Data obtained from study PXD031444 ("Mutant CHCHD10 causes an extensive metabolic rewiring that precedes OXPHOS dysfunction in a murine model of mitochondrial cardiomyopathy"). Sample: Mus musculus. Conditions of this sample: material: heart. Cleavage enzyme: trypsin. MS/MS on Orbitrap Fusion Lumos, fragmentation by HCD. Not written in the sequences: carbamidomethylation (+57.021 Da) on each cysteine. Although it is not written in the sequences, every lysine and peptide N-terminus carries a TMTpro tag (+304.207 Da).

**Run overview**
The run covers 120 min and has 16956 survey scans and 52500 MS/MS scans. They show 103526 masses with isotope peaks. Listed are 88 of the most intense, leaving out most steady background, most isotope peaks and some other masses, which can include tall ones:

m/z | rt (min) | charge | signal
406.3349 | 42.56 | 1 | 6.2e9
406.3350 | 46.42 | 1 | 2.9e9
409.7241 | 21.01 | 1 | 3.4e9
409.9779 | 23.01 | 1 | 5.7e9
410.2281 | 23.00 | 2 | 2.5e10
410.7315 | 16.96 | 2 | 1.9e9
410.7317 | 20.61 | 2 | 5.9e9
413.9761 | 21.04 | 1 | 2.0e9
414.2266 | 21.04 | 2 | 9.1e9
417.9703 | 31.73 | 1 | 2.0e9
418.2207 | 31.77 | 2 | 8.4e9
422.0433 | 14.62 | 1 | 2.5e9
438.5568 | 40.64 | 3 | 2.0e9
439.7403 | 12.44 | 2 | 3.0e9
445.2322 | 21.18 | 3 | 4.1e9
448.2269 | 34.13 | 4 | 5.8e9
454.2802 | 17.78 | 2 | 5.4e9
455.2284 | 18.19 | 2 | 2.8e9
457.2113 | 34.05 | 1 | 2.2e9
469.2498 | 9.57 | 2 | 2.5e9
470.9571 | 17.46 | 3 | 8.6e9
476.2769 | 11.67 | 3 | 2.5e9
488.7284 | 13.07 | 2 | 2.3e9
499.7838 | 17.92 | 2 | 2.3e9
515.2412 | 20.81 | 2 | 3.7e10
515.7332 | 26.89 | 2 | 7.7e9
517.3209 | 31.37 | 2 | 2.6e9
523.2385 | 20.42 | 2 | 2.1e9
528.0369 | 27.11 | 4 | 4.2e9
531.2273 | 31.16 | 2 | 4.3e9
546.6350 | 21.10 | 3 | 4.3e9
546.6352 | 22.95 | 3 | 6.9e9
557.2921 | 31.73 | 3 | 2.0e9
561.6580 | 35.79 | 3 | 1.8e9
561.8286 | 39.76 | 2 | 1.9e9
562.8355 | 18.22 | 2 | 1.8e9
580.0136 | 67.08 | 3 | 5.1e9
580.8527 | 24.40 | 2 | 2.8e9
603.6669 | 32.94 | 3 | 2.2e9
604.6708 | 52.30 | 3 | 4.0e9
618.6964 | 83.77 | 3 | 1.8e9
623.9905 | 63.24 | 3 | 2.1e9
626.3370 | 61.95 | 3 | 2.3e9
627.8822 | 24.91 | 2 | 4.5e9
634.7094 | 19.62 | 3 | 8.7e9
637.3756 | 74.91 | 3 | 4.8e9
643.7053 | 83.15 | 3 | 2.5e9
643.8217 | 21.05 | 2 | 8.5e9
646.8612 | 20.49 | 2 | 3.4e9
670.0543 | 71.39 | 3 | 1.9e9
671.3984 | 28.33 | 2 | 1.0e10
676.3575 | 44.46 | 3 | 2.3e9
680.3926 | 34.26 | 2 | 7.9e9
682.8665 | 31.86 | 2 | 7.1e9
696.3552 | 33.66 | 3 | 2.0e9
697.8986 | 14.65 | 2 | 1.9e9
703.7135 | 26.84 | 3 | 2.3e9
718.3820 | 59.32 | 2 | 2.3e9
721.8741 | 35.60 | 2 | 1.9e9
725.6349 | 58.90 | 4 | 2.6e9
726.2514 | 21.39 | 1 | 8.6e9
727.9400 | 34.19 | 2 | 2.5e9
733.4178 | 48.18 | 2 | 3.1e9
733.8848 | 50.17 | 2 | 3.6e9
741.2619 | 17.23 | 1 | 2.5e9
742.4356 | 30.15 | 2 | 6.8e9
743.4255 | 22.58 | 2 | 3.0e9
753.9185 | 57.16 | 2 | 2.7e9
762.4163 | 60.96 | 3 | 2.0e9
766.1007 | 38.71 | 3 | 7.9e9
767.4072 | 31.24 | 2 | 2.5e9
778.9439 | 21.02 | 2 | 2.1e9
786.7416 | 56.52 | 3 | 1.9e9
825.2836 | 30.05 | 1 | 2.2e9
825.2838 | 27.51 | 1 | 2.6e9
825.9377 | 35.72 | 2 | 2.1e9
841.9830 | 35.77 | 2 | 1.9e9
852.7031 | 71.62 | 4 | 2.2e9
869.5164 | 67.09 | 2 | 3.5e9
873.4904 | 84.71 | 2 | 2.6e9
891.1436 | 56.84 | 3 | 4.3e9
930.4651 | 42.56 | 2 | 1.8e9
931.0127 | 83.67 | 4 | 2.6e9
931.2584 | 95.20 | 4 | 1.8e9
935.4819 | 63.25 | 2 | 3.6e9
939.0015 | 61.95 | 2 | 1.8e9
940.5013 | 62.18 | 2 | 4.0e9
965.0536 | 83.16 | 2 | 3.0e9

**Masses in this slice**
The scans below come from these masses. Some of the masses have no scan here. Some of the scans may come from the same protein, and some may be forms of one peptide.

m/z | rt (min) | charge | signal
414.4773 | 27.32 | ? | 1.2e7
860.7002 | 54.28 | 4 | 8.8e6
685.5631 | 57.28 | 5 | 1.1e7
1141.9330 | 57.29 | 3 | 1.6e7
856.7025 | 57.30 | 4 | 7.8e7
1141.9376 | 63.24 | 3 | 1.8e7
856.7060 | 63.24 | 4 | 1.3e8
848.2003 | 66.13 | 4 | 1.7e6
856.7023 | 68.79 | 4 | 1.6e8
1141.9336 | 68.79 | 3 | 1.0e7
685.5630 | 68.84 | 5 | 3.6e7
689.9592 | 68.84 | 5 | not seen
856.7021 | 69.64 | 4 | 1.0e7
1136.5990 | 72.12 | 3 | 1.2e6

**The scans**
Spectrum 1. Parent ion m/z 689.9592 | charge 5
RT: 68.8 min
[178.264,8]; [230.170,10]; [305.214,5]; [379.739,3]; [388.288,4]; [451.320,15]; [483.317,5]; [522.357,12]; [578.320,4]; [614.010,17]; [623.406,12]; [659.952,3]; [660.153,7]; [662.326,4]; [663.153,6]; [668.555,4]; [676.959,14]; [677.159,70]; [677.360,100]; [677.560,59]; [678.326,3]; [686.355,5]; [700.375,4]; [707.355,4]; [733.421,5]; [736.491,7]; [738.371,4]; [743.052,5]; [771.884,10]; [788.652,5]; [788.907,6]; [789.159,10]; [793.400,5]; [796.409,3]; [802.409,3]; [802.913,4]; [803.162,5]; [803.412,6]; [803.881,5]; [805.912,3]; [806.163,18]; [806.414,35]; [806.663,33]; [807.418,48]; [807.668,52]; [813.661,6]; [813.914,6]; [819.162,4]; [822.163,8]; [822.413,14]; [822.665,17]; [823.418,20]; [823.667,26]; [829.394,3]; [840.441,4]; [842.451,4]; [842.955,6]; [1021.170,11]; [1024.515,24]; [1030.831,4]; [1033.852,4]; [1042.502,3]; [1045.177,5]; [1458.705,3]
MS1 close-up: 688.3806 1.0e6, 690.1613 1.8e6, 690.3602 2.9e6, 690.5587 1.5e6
What it could be: {"VKEMTERLEDEEEM[Oxidation]NAELTAK and a sodium ion in place of a proton (+21.982 Da), position not fixed by the fragments": "20%", "VKEM[Oxidation]TERLEDEEEMNAELTAK with a sodium ion in place of a proton (+21.982 Da); the site is not settled": "20%"}
The fragments leave the site open.
Fragment matches for the first candidate:
451.320 → y(1)
522.357 → y(2)
623.406 → y(3)
736.491 → y(4)
803.881 → y(11)++
483.317 → b(3)++
614.010 → b(10)+++
743.052 → b(13)+++
771.884 → y(11)-CH4SO++
733.421 → b(7)-NH3++
677.159 → parent-CH4SO^5
686.355 → parent-H2O^5
305.214 → intact tag
677.360 → parent-CH4SO^5 isotope
677.560 → parent-CH4SO^5 2nd isotope

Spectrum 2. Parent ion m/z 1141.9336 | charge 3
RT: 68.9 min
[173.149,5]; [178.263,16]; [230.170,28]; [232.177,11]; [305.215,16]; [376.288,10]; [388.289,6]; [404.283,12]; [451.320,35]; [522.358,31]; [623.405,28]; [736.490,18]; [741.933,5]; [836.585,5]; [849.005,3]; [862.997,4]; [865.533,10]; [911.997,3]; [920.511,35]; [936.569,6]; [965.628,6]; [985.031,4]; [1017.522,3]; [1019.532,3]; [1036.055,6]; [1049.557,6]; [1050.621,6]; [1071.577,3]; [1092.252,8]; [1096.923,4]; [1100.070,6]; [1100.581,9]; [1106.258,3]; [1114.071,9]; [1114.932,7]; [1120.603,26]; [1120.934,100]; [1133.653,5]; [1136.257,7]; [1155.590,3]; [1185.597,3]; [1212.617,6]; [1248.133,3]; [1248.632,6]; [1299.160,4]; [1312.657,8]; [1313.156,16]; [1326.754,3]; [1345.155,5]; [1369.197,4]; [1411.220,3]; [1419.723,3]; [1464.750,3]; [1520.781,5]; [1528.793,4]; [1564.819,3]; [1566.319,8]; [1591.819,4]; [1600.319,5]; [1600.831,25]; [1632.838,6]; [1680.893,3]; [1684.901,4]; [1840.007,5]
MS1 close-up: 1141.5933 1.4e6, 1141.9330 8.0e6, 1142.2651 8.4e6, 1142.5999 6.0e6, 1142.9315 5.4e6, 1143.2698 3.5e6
What it could be: {"VKEMTERLEDEEEM[Oxidation]NAELTAK": "99%"}
Fragment matches:
451.320 → y(1)
522.358 → y(2)
623.405 → y(3)
736.490 → y(4)
865.533 → y(5)
936.569 → y(6)
1050.621 → y(7)
404.283 → b(1)
836.585 → b(2)
965.628 → b(3)
1326.754 → b(6)
741.933 → b(7)++
862.997 → b(9)++
1840.007 → b(10)
920.511 → b(10)++
985.031 → b(11)++
1049.557 → b(12)++
1114.071 → b(13)++
1133.653 → y(8)-CH4SO
1520.781 → y(11)-CH4SO
911.997 → b(10)-NH3++
376.288 → a(1)
1120.603 → parent-CH4SO+++
1136.257 → parent-NH3+++
305.215 → intact tag
1120.934 → parent-CH4SO+++ isotope

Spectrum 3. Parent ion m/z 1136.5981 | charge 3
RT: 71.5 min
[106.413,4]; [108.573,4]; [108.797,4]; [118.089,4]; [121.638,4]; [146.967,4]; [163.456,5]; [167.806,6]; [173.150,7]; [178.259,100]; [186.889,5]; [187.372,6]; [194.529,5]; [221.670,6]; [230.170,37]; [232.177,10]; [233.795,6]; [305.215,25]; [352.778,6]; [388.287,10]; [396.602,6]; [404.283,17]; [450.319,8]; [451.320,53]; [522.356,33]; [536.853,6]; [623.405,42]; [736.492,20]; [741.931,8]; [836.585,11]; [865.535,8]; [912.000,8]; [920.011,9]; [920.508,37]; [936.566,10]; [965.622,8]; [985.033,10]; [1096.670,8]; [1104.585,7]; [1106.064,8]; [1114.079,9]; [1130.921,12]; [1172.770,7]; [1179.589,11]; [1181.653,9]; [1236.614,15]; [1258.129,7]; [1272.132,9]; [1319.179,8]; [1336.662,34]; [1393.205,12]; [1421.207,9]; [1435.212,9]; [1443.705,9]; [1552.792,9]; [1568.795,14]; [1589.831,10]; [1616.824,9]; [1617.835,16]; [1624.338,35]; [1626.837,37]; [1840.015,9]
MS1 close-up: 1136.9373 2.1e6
Against scan 2, the neutral mass is about 16.01 Da lighter. The peaks in common include that scan's b(11)++, b(13)++, y(1), y(2), y(3), y(4), y(5) and y(6).
What it could be: {"VKEMTERLEDEEEMNAELTAK": "99%"}
Fragment matches:
451.320 → y(1)
522.356 → y(2)
623.405 → y(3)
736.492 → y(4)
865.535 → y(5)
936.566 → y(6)
1181.653 → y(8)
1568.795 → y(11)
1106.064 → y(16)++
404.283 → b(1)
836.585 → b(2)
965.622 → b(3)
1096.670 → b(4)
741.931 → b(7)++
1840.015 → b(10)
920.508 → b(10)++
985.033 → b(11)++
1114.079 → b(13)++
1179.589 → b(14)++
1236.614 → b(15)++
1272.132 → b(16)++
1336.662 → b(17)++
1393.205 → b(18)++
1443.705 → b(19)++
912.000 → b(10)-NH3++
1435.212 → b(19)-NH3++
1130.921 → parent-NH3+++
305.215 → intact tag

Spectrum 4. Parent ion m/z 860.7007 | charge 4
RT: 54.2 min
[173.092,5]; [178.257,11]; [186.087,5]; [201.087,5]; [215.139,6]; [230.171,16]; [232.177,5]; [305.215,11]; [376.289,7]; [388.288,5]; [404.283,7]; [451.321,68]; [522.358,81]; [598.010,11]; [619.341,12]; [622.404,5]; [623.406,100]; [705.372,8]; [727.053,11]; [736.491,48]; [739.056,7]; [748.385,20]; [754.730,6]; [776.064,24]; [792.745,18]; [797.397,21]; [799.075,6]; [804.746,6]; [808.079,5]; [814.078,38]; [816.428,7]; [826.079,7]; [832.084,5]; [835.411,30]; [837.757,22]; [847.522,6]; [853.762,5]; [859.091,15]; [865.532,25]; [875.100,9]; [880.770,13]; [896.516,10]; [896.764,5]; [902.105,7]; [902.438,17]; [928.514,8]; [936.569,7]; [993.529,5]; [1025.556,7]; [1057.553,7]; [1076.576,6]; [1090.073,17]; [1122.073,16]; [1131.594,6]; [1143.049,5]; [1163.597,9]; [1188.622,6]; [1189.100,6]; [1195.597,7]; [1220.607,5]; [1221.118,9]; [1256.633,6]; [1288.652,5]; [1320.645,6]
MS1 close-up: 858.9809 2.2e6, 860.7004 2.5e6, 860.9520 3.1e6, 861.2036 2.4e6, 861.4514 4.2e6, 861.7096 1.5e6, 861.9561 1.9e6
Against scan 2, the neutral mass is about 15.99 Da heavier. The peaks in common include scan 2's b(1), y(1), y(2), y(3), y(4), y(5) and y(6). Shifted by that mass, divided by the ion's charge: that scan's b(10)++ to 928.514, b(12)++ to 1057.553, b(13)++ to 1122.073.
What it could be: {"VKEM[Oxidation]TERLEDEEEM[Oxidation]NAELTAK": "99%"}
Fragment matches:
451.321 → y(1)
522.358 → y(2)
623.406 → y(3)
736.491 → y(4)
865.532 → y(5)
936.569 → y(6)
404.283 → b(1)
928.514 → b(10)++
619.341 → b(10)+++
1057.553 → b(12)++
705.372 → b(12)+++
1122.073 → b(13)++
748.385 → b(13)+++
1195.597 → b(14)++
797.397 → b(14)+++
835.411 → b(15)+++
859.091 → b(16)+++
902.105 → b(17)+++
847.522 → y(5)-H2O
376.289 → a(1)
173.092 → internal-TA
186.087 → internal-NA
201.087 → internal-AE
215.139 → internal-LT
305.215 → intact tag
902.438 → b(17)+++ isotope

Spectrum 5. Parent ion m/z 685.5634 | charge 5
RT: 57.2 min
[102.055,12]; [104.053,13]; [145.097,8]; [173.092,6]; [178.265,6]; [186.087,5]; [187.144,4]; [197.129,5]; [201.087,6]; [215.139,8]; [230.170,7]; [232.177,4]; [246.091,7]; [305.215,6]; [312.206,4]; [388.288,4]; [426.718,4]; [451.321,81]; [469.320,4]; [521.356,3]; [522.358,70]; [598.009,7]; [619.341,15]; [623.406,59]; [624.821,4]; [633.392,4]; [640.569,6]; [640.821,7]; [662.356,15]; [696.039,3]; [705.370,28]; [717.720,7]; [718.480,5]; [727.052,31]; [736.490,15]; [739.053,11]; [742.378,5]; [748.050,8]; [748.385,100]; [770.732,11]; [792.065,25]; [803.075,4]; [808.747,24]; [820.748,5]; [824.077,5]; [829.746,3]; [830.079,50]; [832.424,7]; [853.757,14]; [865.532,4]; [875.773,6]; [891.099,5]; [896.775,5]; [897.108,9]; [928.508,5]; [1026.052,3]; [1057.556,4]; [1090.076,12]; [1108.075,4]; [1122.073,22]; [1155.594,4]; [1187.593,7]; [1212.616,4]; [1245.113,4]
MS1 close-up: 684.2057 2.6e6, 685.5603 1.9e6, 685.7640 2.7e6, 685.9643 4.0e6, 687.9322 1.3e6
Same neutral mass as scan 2, in a different charge state, but 12 min earlier. A modification may sit on another residue here, which would move the fragments between the two sites. The peaks in common include scan 2's y(1), y(2), y(3), y(4) and y(5).
What it could be: {"VKEM[Oxidation]TERLEDEEEMNAELTAK": "99%"}
Fragment matches:
451.321 → y(1)
522.358 → y(2)
623.406 → y(3)
312.206 → y(3)++
736.490 → y(4)
865.532 → y(5)
928.508 → b(10)++
619.341 → b(10)+++
662.356 → b(11)+++
1057.556 → b(12)++
705.370 → b(12)+++
1122.073 → b(13)++
748.385 → b(13)+++
1187.593 → b(14)++
792.065 → b(14)+++
830.079 → b(15)+++
853.757 → b(16)+++
896.775 → b(17)+++
718.480 → y(4)-H2O
145.097 → internal-TA-CO
173.092 → internal-TA
186.087 → internal-NA
187.144 → internal-LT-CO
197.129 → internal-LT-H2O
201.087 → internal-AE
215.139 → internal-LT
246.091 → internal-MN
102.055 → E immonium
104.053 → M immonium
305.215 → intact tag
897.108 → b(17)+++ isotope

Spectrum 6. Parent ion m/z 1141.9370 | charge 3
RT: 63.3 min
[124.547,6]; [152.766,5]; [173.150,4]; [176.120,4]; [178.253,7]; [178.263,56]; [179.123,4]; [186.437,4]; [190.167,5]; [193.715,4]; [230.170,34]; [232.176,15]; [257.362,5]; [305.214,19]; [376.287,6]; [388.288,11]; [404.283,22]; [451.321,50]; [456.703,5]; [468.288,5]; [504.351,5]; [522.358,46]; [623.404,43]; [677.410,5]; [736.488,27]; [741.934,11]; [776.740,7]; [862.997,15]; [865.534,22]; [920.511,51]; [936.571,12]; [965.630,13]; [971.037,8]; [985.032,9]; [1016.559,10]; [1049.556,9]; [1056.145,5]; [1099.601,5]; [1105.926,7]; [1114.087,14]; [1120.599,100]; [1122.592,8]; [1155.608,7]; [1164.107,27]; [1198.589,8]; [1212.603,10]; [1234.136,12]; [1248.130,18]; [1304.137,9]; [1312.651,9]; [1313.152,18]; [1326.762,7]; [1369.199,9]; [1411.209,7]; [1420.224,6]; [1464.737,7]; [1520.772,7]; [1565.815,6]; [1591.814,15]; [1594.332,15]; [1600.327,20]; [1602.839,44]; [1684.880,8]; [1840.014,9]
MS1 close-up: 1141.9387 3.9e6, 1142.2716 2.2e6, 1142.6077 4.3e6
The same neutral mass as scan 5, at another charge, but 6 min later. A modification may sit on another residue here, which would move the fragments between the two sites. The peaks in common include that scan's y(1), y(2), y(3), y(4) and y(5).
What it could be: {"VKEMTERLEDEEEM[Oxidation]NAELTAK": "99%"}
Fragment matches:
451.321 → y(1)
522.358 → y(2)
623.404 → y(3)
736.488 → y(4)
865.534 → y(5)
936.571 → y(6)
404.283 → b(1)
965.630 → b(3)
1326.762 → b(6)
741.934 → b(7)++
862.997 → b(9)++
1840.014 → b(10)
920.511 → b(10)++
985.032 → b(11)++
1049.556 → b(12)++
1520.772 → y(11)-CH4SO
376.287 → a(1)
1120.599 → parent-CH4SO+++
305.214 → intact tag

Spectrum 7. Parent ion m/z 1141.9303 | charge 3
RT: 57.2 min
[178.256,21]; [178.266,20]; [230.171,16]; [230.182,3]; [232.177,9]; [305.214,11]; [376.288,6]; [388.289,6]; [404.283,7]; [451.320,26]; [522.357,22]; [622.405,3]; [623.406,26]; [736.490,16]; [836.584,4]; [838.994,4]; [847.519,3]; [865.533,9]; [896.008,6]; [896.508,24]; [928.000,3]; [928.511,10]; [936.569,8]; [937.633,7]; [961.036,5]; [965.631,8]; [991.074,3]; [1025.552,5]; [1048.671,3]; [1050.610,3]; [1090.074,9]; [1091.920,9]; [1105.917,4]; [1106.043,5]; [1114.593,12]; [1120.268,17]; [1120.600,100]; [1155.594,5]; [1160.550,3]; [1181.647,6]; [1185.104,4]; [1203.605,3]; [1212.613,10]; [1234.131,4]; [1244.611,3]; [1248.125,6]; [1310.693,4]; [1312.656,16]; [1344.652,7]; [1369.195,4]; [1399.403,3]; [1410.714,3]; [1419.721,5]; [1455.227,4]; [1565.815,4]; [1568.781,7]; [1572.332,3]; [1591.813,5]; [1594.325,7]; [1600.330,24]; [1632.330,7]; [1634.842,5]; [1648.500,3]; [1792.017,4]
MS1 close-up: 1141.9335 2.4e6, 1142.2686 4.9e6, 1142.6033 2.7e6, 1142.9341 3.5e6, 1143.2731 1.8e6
The same precursor as scan 2, but 12 min earlier. A modification may sit on another residue here, which would move the fragments between the two sites. The peaks in common include scan 2's b(3), y(1), y(2), y(3), y(4), y(5), y(6) and y(7).
What it could be: {"VKEM[Oxidation]TERLEDEEEMNAELTAK": "99%"}
Fragment matches:
451.320 → y(1)
522.357 → y(2)
623.406 → y(3)
736.490 → y(4)
865.533 → y(5)
936.569 → y(6)
1050.610 → y(7)
1181.647 → y(8)
1310.693 → y(9)
1568.781 → y(11)
1106.043 → y(16)++
404.283 → b(1)
836.584 → b(2)
965.631 → b(3)
928.511 → b(10)++
1244.611 → b(15)++
1344.652 → b(17)++
847.519 → y(5)-H2O
1048.671 → b(4)-CH4SO
1792.017 → b(10)-CH4SO
376.288 → a(1)
937.633 → a(3)
1120.600 → parent-CH4SO+++
305.214 → intact tag

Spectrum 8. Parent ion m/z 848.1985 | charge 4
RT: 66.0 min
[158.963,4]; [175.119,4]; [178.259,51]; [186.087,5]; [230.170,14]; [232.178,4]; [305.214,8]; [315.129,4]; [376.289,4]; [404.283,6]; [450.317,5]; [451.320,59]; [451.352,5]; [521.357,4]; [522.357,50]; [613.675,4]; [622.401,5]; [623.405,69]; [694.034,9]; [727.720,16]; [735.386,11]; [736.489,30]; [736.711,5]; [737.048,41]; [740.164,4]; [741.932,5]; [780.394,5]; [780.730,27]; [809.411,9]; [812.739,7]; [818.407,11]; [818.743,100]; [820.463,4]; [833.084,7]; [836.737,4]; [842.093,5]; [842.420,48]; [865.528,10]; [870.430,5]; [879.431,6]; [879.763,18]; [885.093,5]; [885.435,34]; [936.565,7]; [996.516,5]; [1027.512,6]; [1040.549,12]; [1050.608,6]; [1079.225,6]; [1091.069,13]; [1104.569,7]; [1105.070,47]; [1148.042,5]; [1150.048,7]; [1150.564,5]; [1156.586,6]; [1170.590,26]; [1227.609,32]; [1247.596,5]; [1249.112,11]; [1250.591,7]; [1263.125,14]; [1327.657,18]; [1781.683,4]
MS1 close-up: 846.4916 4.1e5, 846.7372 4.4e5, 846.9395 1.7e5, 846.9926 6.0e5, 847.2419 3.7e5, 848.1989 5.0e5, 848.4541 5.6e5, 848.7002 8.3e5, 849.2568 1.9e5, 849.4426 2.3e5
What it could be: {"VKEMTERLED[Dehydrated]EEEMNAELTAK": "35%", "VKEMTERLEDE[Dehydrated]EEMNAELTAK": "15%", "VKEMTERLEDEE[Dehydrated]EMNAELTAK": "15%", "VKEMTERLE[Dehydrated]DEEEMNAELTAK": "15%"}
The fragments leave the site open.
Fragment matches for the first candidate:
451.320 → y(1)
522.357 → y(2)
623.405 → y(3)
736.489 → y(4)
865.528 → y(5)
936.565 → y(6)
1050.608 → y(7)
404.283 → b(1)
741.932 → b(7)++
1040.549 → b(12)++
694.034 → b(12)+++
1105.070 → b(13)++
737.048 → b(13)+++
1170.590 → b(14)++
780.730 → b(14)+++
1227.609 → b(15)++
818.743 → b(15)+++
1263.125 → b(16)++
842.420 → b(16)+++
1327.657 → b(17)++
885.435 → b(17)+++
376.289 → a(1)
186.087 → internal-NA
315.129 → internal-NAE
305.214 → intact tag

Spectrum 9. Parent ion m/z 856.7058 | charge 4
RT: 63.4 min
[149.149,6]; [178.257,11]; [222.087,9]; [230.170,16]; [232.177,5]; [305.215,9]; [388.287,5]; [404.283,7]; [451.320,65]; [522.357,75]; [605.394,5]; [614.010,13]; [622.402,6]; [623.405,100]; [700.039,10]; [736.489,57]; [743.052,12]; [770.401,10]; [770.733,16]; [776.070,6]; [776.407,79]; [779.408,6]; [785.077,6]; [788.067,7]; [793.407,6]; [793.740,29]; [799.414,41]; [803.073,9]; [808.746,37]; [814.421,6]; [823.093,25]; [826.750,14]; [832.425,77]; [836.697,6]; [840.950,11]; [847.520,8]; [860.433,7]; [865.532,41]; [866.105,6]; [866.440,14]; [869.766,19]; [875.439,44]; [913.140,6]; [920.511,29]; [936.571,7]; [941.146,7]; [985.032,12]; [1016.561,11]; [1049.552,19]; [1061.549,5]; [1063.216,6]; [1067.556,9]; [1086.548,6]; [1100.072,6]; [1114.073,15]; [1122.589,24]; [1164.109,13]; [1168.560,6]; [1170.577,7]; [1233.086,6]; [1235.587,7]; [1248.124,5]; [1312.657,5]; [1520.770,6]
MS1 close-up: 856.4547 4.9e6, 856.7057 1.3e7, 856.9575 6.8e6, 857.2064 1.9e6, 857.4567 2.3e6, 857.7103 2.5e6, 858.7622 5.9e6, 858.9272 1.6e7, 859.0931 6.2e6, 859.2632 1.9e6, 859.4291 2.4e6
The same neutral mass as scan 6, at another charge and at about the same time. Recurring here: scan 6's b(11)++, b(12)++, y(1), y(2), y(3), y(4), y(5) and y(6).
What it could be: {"VKEMTERLEDEEEM[Oxidation]NAELTAK": "99%"}
Fragment matches:
451.320 → y(1)
522.357 → y(2)
623.405 → y(3)
736.489 → y(4)
865.532 → y(5)
936.571 → y(6)
404.283 → b(1)
920.511 → b(10)++
614.010 → b(10)+++
985.032 → b(11)++
1049.552 → b(12)++
700.039 → b(12)+++
1114.073 → b(13)++
743.052 → b(13)+++
605.394 → y(3)-H2O
847.520 → y(5)-H2O
1520.770 → y(11)-CH4SO
305.215 → intact tag

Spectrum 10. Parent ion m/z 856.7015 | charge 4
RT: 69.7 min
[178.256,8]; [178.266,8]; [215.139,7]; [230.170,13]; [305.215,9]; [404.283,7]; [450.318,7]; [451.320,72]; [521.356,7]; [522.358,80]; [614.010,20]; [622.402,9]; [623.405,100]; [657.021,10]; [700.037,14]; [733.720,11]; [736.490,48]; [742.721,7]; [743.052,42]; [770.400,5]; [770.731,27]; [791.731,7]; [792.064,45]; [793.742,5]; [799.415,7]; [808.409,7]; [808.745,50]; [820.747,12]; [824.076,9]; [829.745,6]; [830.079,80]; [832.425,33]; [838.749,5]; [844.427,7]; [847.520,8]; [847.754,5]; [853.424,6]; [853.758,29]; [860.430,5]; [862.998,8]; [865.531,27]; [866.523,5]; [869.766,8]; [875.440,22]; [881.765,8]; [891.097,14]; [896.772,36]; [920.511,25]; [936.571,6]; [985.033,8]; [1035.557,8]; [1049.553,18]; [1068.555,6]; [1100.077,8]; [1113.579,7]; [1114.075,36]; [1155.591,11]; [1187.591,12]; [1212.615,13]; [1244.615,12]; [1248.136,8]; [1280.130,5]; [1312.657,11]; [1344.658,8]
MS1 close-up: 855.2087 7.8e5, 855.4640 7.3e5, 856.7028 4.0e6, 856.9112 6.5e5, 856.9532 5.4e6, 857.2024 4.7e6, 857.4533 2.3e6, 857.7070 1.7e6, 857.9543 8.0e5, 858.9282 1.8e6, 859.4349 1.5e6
Same neutral mass as scan 2, at another charge. The peaks in common include that scan's b(12)++, b(13)++, y(1), y(2), y(3), y(4), y(5) and y(6).
What it could be: {"VKEMTERLEDEEEM[Oxidation]NAELTAK": "99%"}
Fragment matches:
451.320 → y(1)
522.358 → y(2)
623.405 → y(3)
736.490 → y(4)
865.531 → y(5)
936.571 → y(6)
404.283 → b(1)
862.998 → b(9)++
920.511 → b(10)++
614.010 → b(10)+++
985.033 → b(11)++
657.021 → b(11)+++
1049.553 → b(12)++
700.037 → b(12)+++
1114.075 → b(13)++
743.052 → b(13)+++
1187.591 → b(14)++
792.064 → b(14)+++
1244.615 → b(15)++
830.079 → b(15)+++
1280.130 → b(16)++
853.758 → b(16)+++
1344.658 → b(17)++
896.772 → b(17)+++
847.520 → y(5)-H2O
215.139 → internal-LT
305.215 → intact tag

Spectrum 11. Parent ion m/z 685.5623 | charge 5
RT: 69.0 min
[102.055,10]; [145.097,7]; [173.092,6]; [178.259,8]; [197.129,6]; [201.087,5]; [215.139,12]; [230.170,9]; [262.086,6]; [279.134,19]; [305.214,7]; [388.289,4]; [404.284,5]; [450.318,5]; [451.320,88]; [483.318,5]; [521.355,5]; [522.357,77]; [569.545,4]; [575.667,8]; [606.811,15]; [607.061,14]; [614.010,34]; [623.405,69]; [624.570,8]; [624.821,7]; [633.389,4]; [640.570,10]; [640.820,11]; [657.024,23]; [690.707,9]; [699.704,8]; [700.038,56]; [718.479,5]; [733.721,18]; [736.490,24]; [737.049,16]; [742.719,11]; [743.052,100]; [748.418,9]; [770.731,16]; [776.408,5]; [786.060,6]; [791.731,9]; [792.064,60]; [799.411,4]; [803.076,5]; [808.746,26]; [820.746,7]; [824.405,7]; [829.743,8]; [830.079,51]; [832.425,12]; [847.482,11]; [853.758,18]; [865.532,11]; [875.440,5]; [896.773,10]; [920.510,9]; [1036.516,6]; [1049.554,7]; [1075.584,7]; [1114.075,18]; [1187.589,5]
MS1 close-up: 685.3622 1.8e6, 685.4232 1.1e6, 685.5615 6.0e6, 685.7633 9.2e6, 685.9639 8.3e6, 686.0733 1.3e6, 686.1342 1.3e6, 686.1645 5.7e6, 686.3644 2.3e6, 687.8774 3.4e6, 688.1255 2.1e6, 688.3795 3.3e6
The same neutral mass as scan 10, at another charge. Shared peaks include that scan's b(15)+++, b(16)+++, b(17)+++, y(1), y(2), y(3), y(4) and y(5).
What it could be: {"VKEMTERLEDEEEM[Oxidation]NAELTAK": "99%"}
Fragment matches:
451.320 → y(1)
522.357 → y(2)
623.405 → y(3)
736.490 → y(4)
865.532 → y(5)
404.284 → b(1)
483.318 → b(3)++
575.667 → b(9)+++
920.510 → b(10)++
614.010 → b(10)+++
657.024 → b(11)+++
1049.554 → b(12)++
700.038 → b(12)+++
1114.075 → b(13)++
743.052 → b(13)+++
1187.589 → b(14)++
792.064 → b(14)+++
830.079 → b(15)+++
853.758 → b(16)+++
896.773 → b(17)+++
718.479 → y(4)-H2O
145.097 → internal-TA-CO
173.092 → internal-TA
197.129 → internal-LT-H2O
201.087 → internal-AE
215.139 → internal-LT
262.086 → internal-M[Oxidation]N
102.055 → E immonium
305.214 → intact tag

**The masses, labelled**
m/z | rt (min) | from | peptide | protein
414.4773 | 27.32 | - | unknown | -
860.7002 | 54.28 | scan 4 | VKEM[Oxidation]TERLEDEEEM[Oxidation]NAELTAK | Myh6 (or a close relative)
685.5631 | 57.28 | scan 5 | VKEM[Oxidation]TERLEDEEEMNAELTAK | Myh6 (or a close relative)
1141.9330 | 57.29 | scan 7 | VKEM[Oxidation]TERLEDEEEMNAELTAK | Myh6 (or a close relative)
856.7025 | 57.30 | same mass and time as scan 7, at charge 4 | VKEM[Oxidation]TERLEDEEEMNAELTAK | Myh6 (or a close relative)
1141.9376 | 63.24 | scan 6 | VKEMTERLEDEEEM[Oxidation]NAELTAK | Myh6 (or a close relative)
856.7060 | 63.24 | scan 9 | VKEMTERLEDEEEM[Oxidation]NAELTAK | Myh6 (or a close relative)
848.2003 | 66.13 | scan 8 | VKEMTERLED[Dehydrated]EEEMNAELTAK (site uncertain) | Myh6 (or a close relative)
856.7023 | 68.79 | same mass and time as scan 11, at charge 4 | VKEMTERLEDEEEM[Oxidation]NAELTAK | Myh6 (or a close relative)
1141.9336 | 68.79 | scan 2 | VKEMTERLEDEEEM[Oxidation]NAELTAK | Myh6 (or a close relative)
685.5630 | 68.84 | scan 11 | VKEMTERLEDEEEM[Oxidation]NAELTAK | Myh6 (or a close relative)
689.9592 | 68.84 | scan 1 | VKEMTERLEDEEEM[Oxidation]NAELTAK with a sodium ion in place of a proton (+21.982 Da); the site is not settled (only a guess) | Myh6 (or a close relative), if the peptide is right
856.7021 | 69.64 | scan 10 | VKEMTERLEDEEEM[Oxidation]NAELTAK | Myh6 (or a close relative)
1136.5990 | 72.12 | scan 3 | VKEMTERLEDEEEMNAELTAK | Myh6 (or a close relative)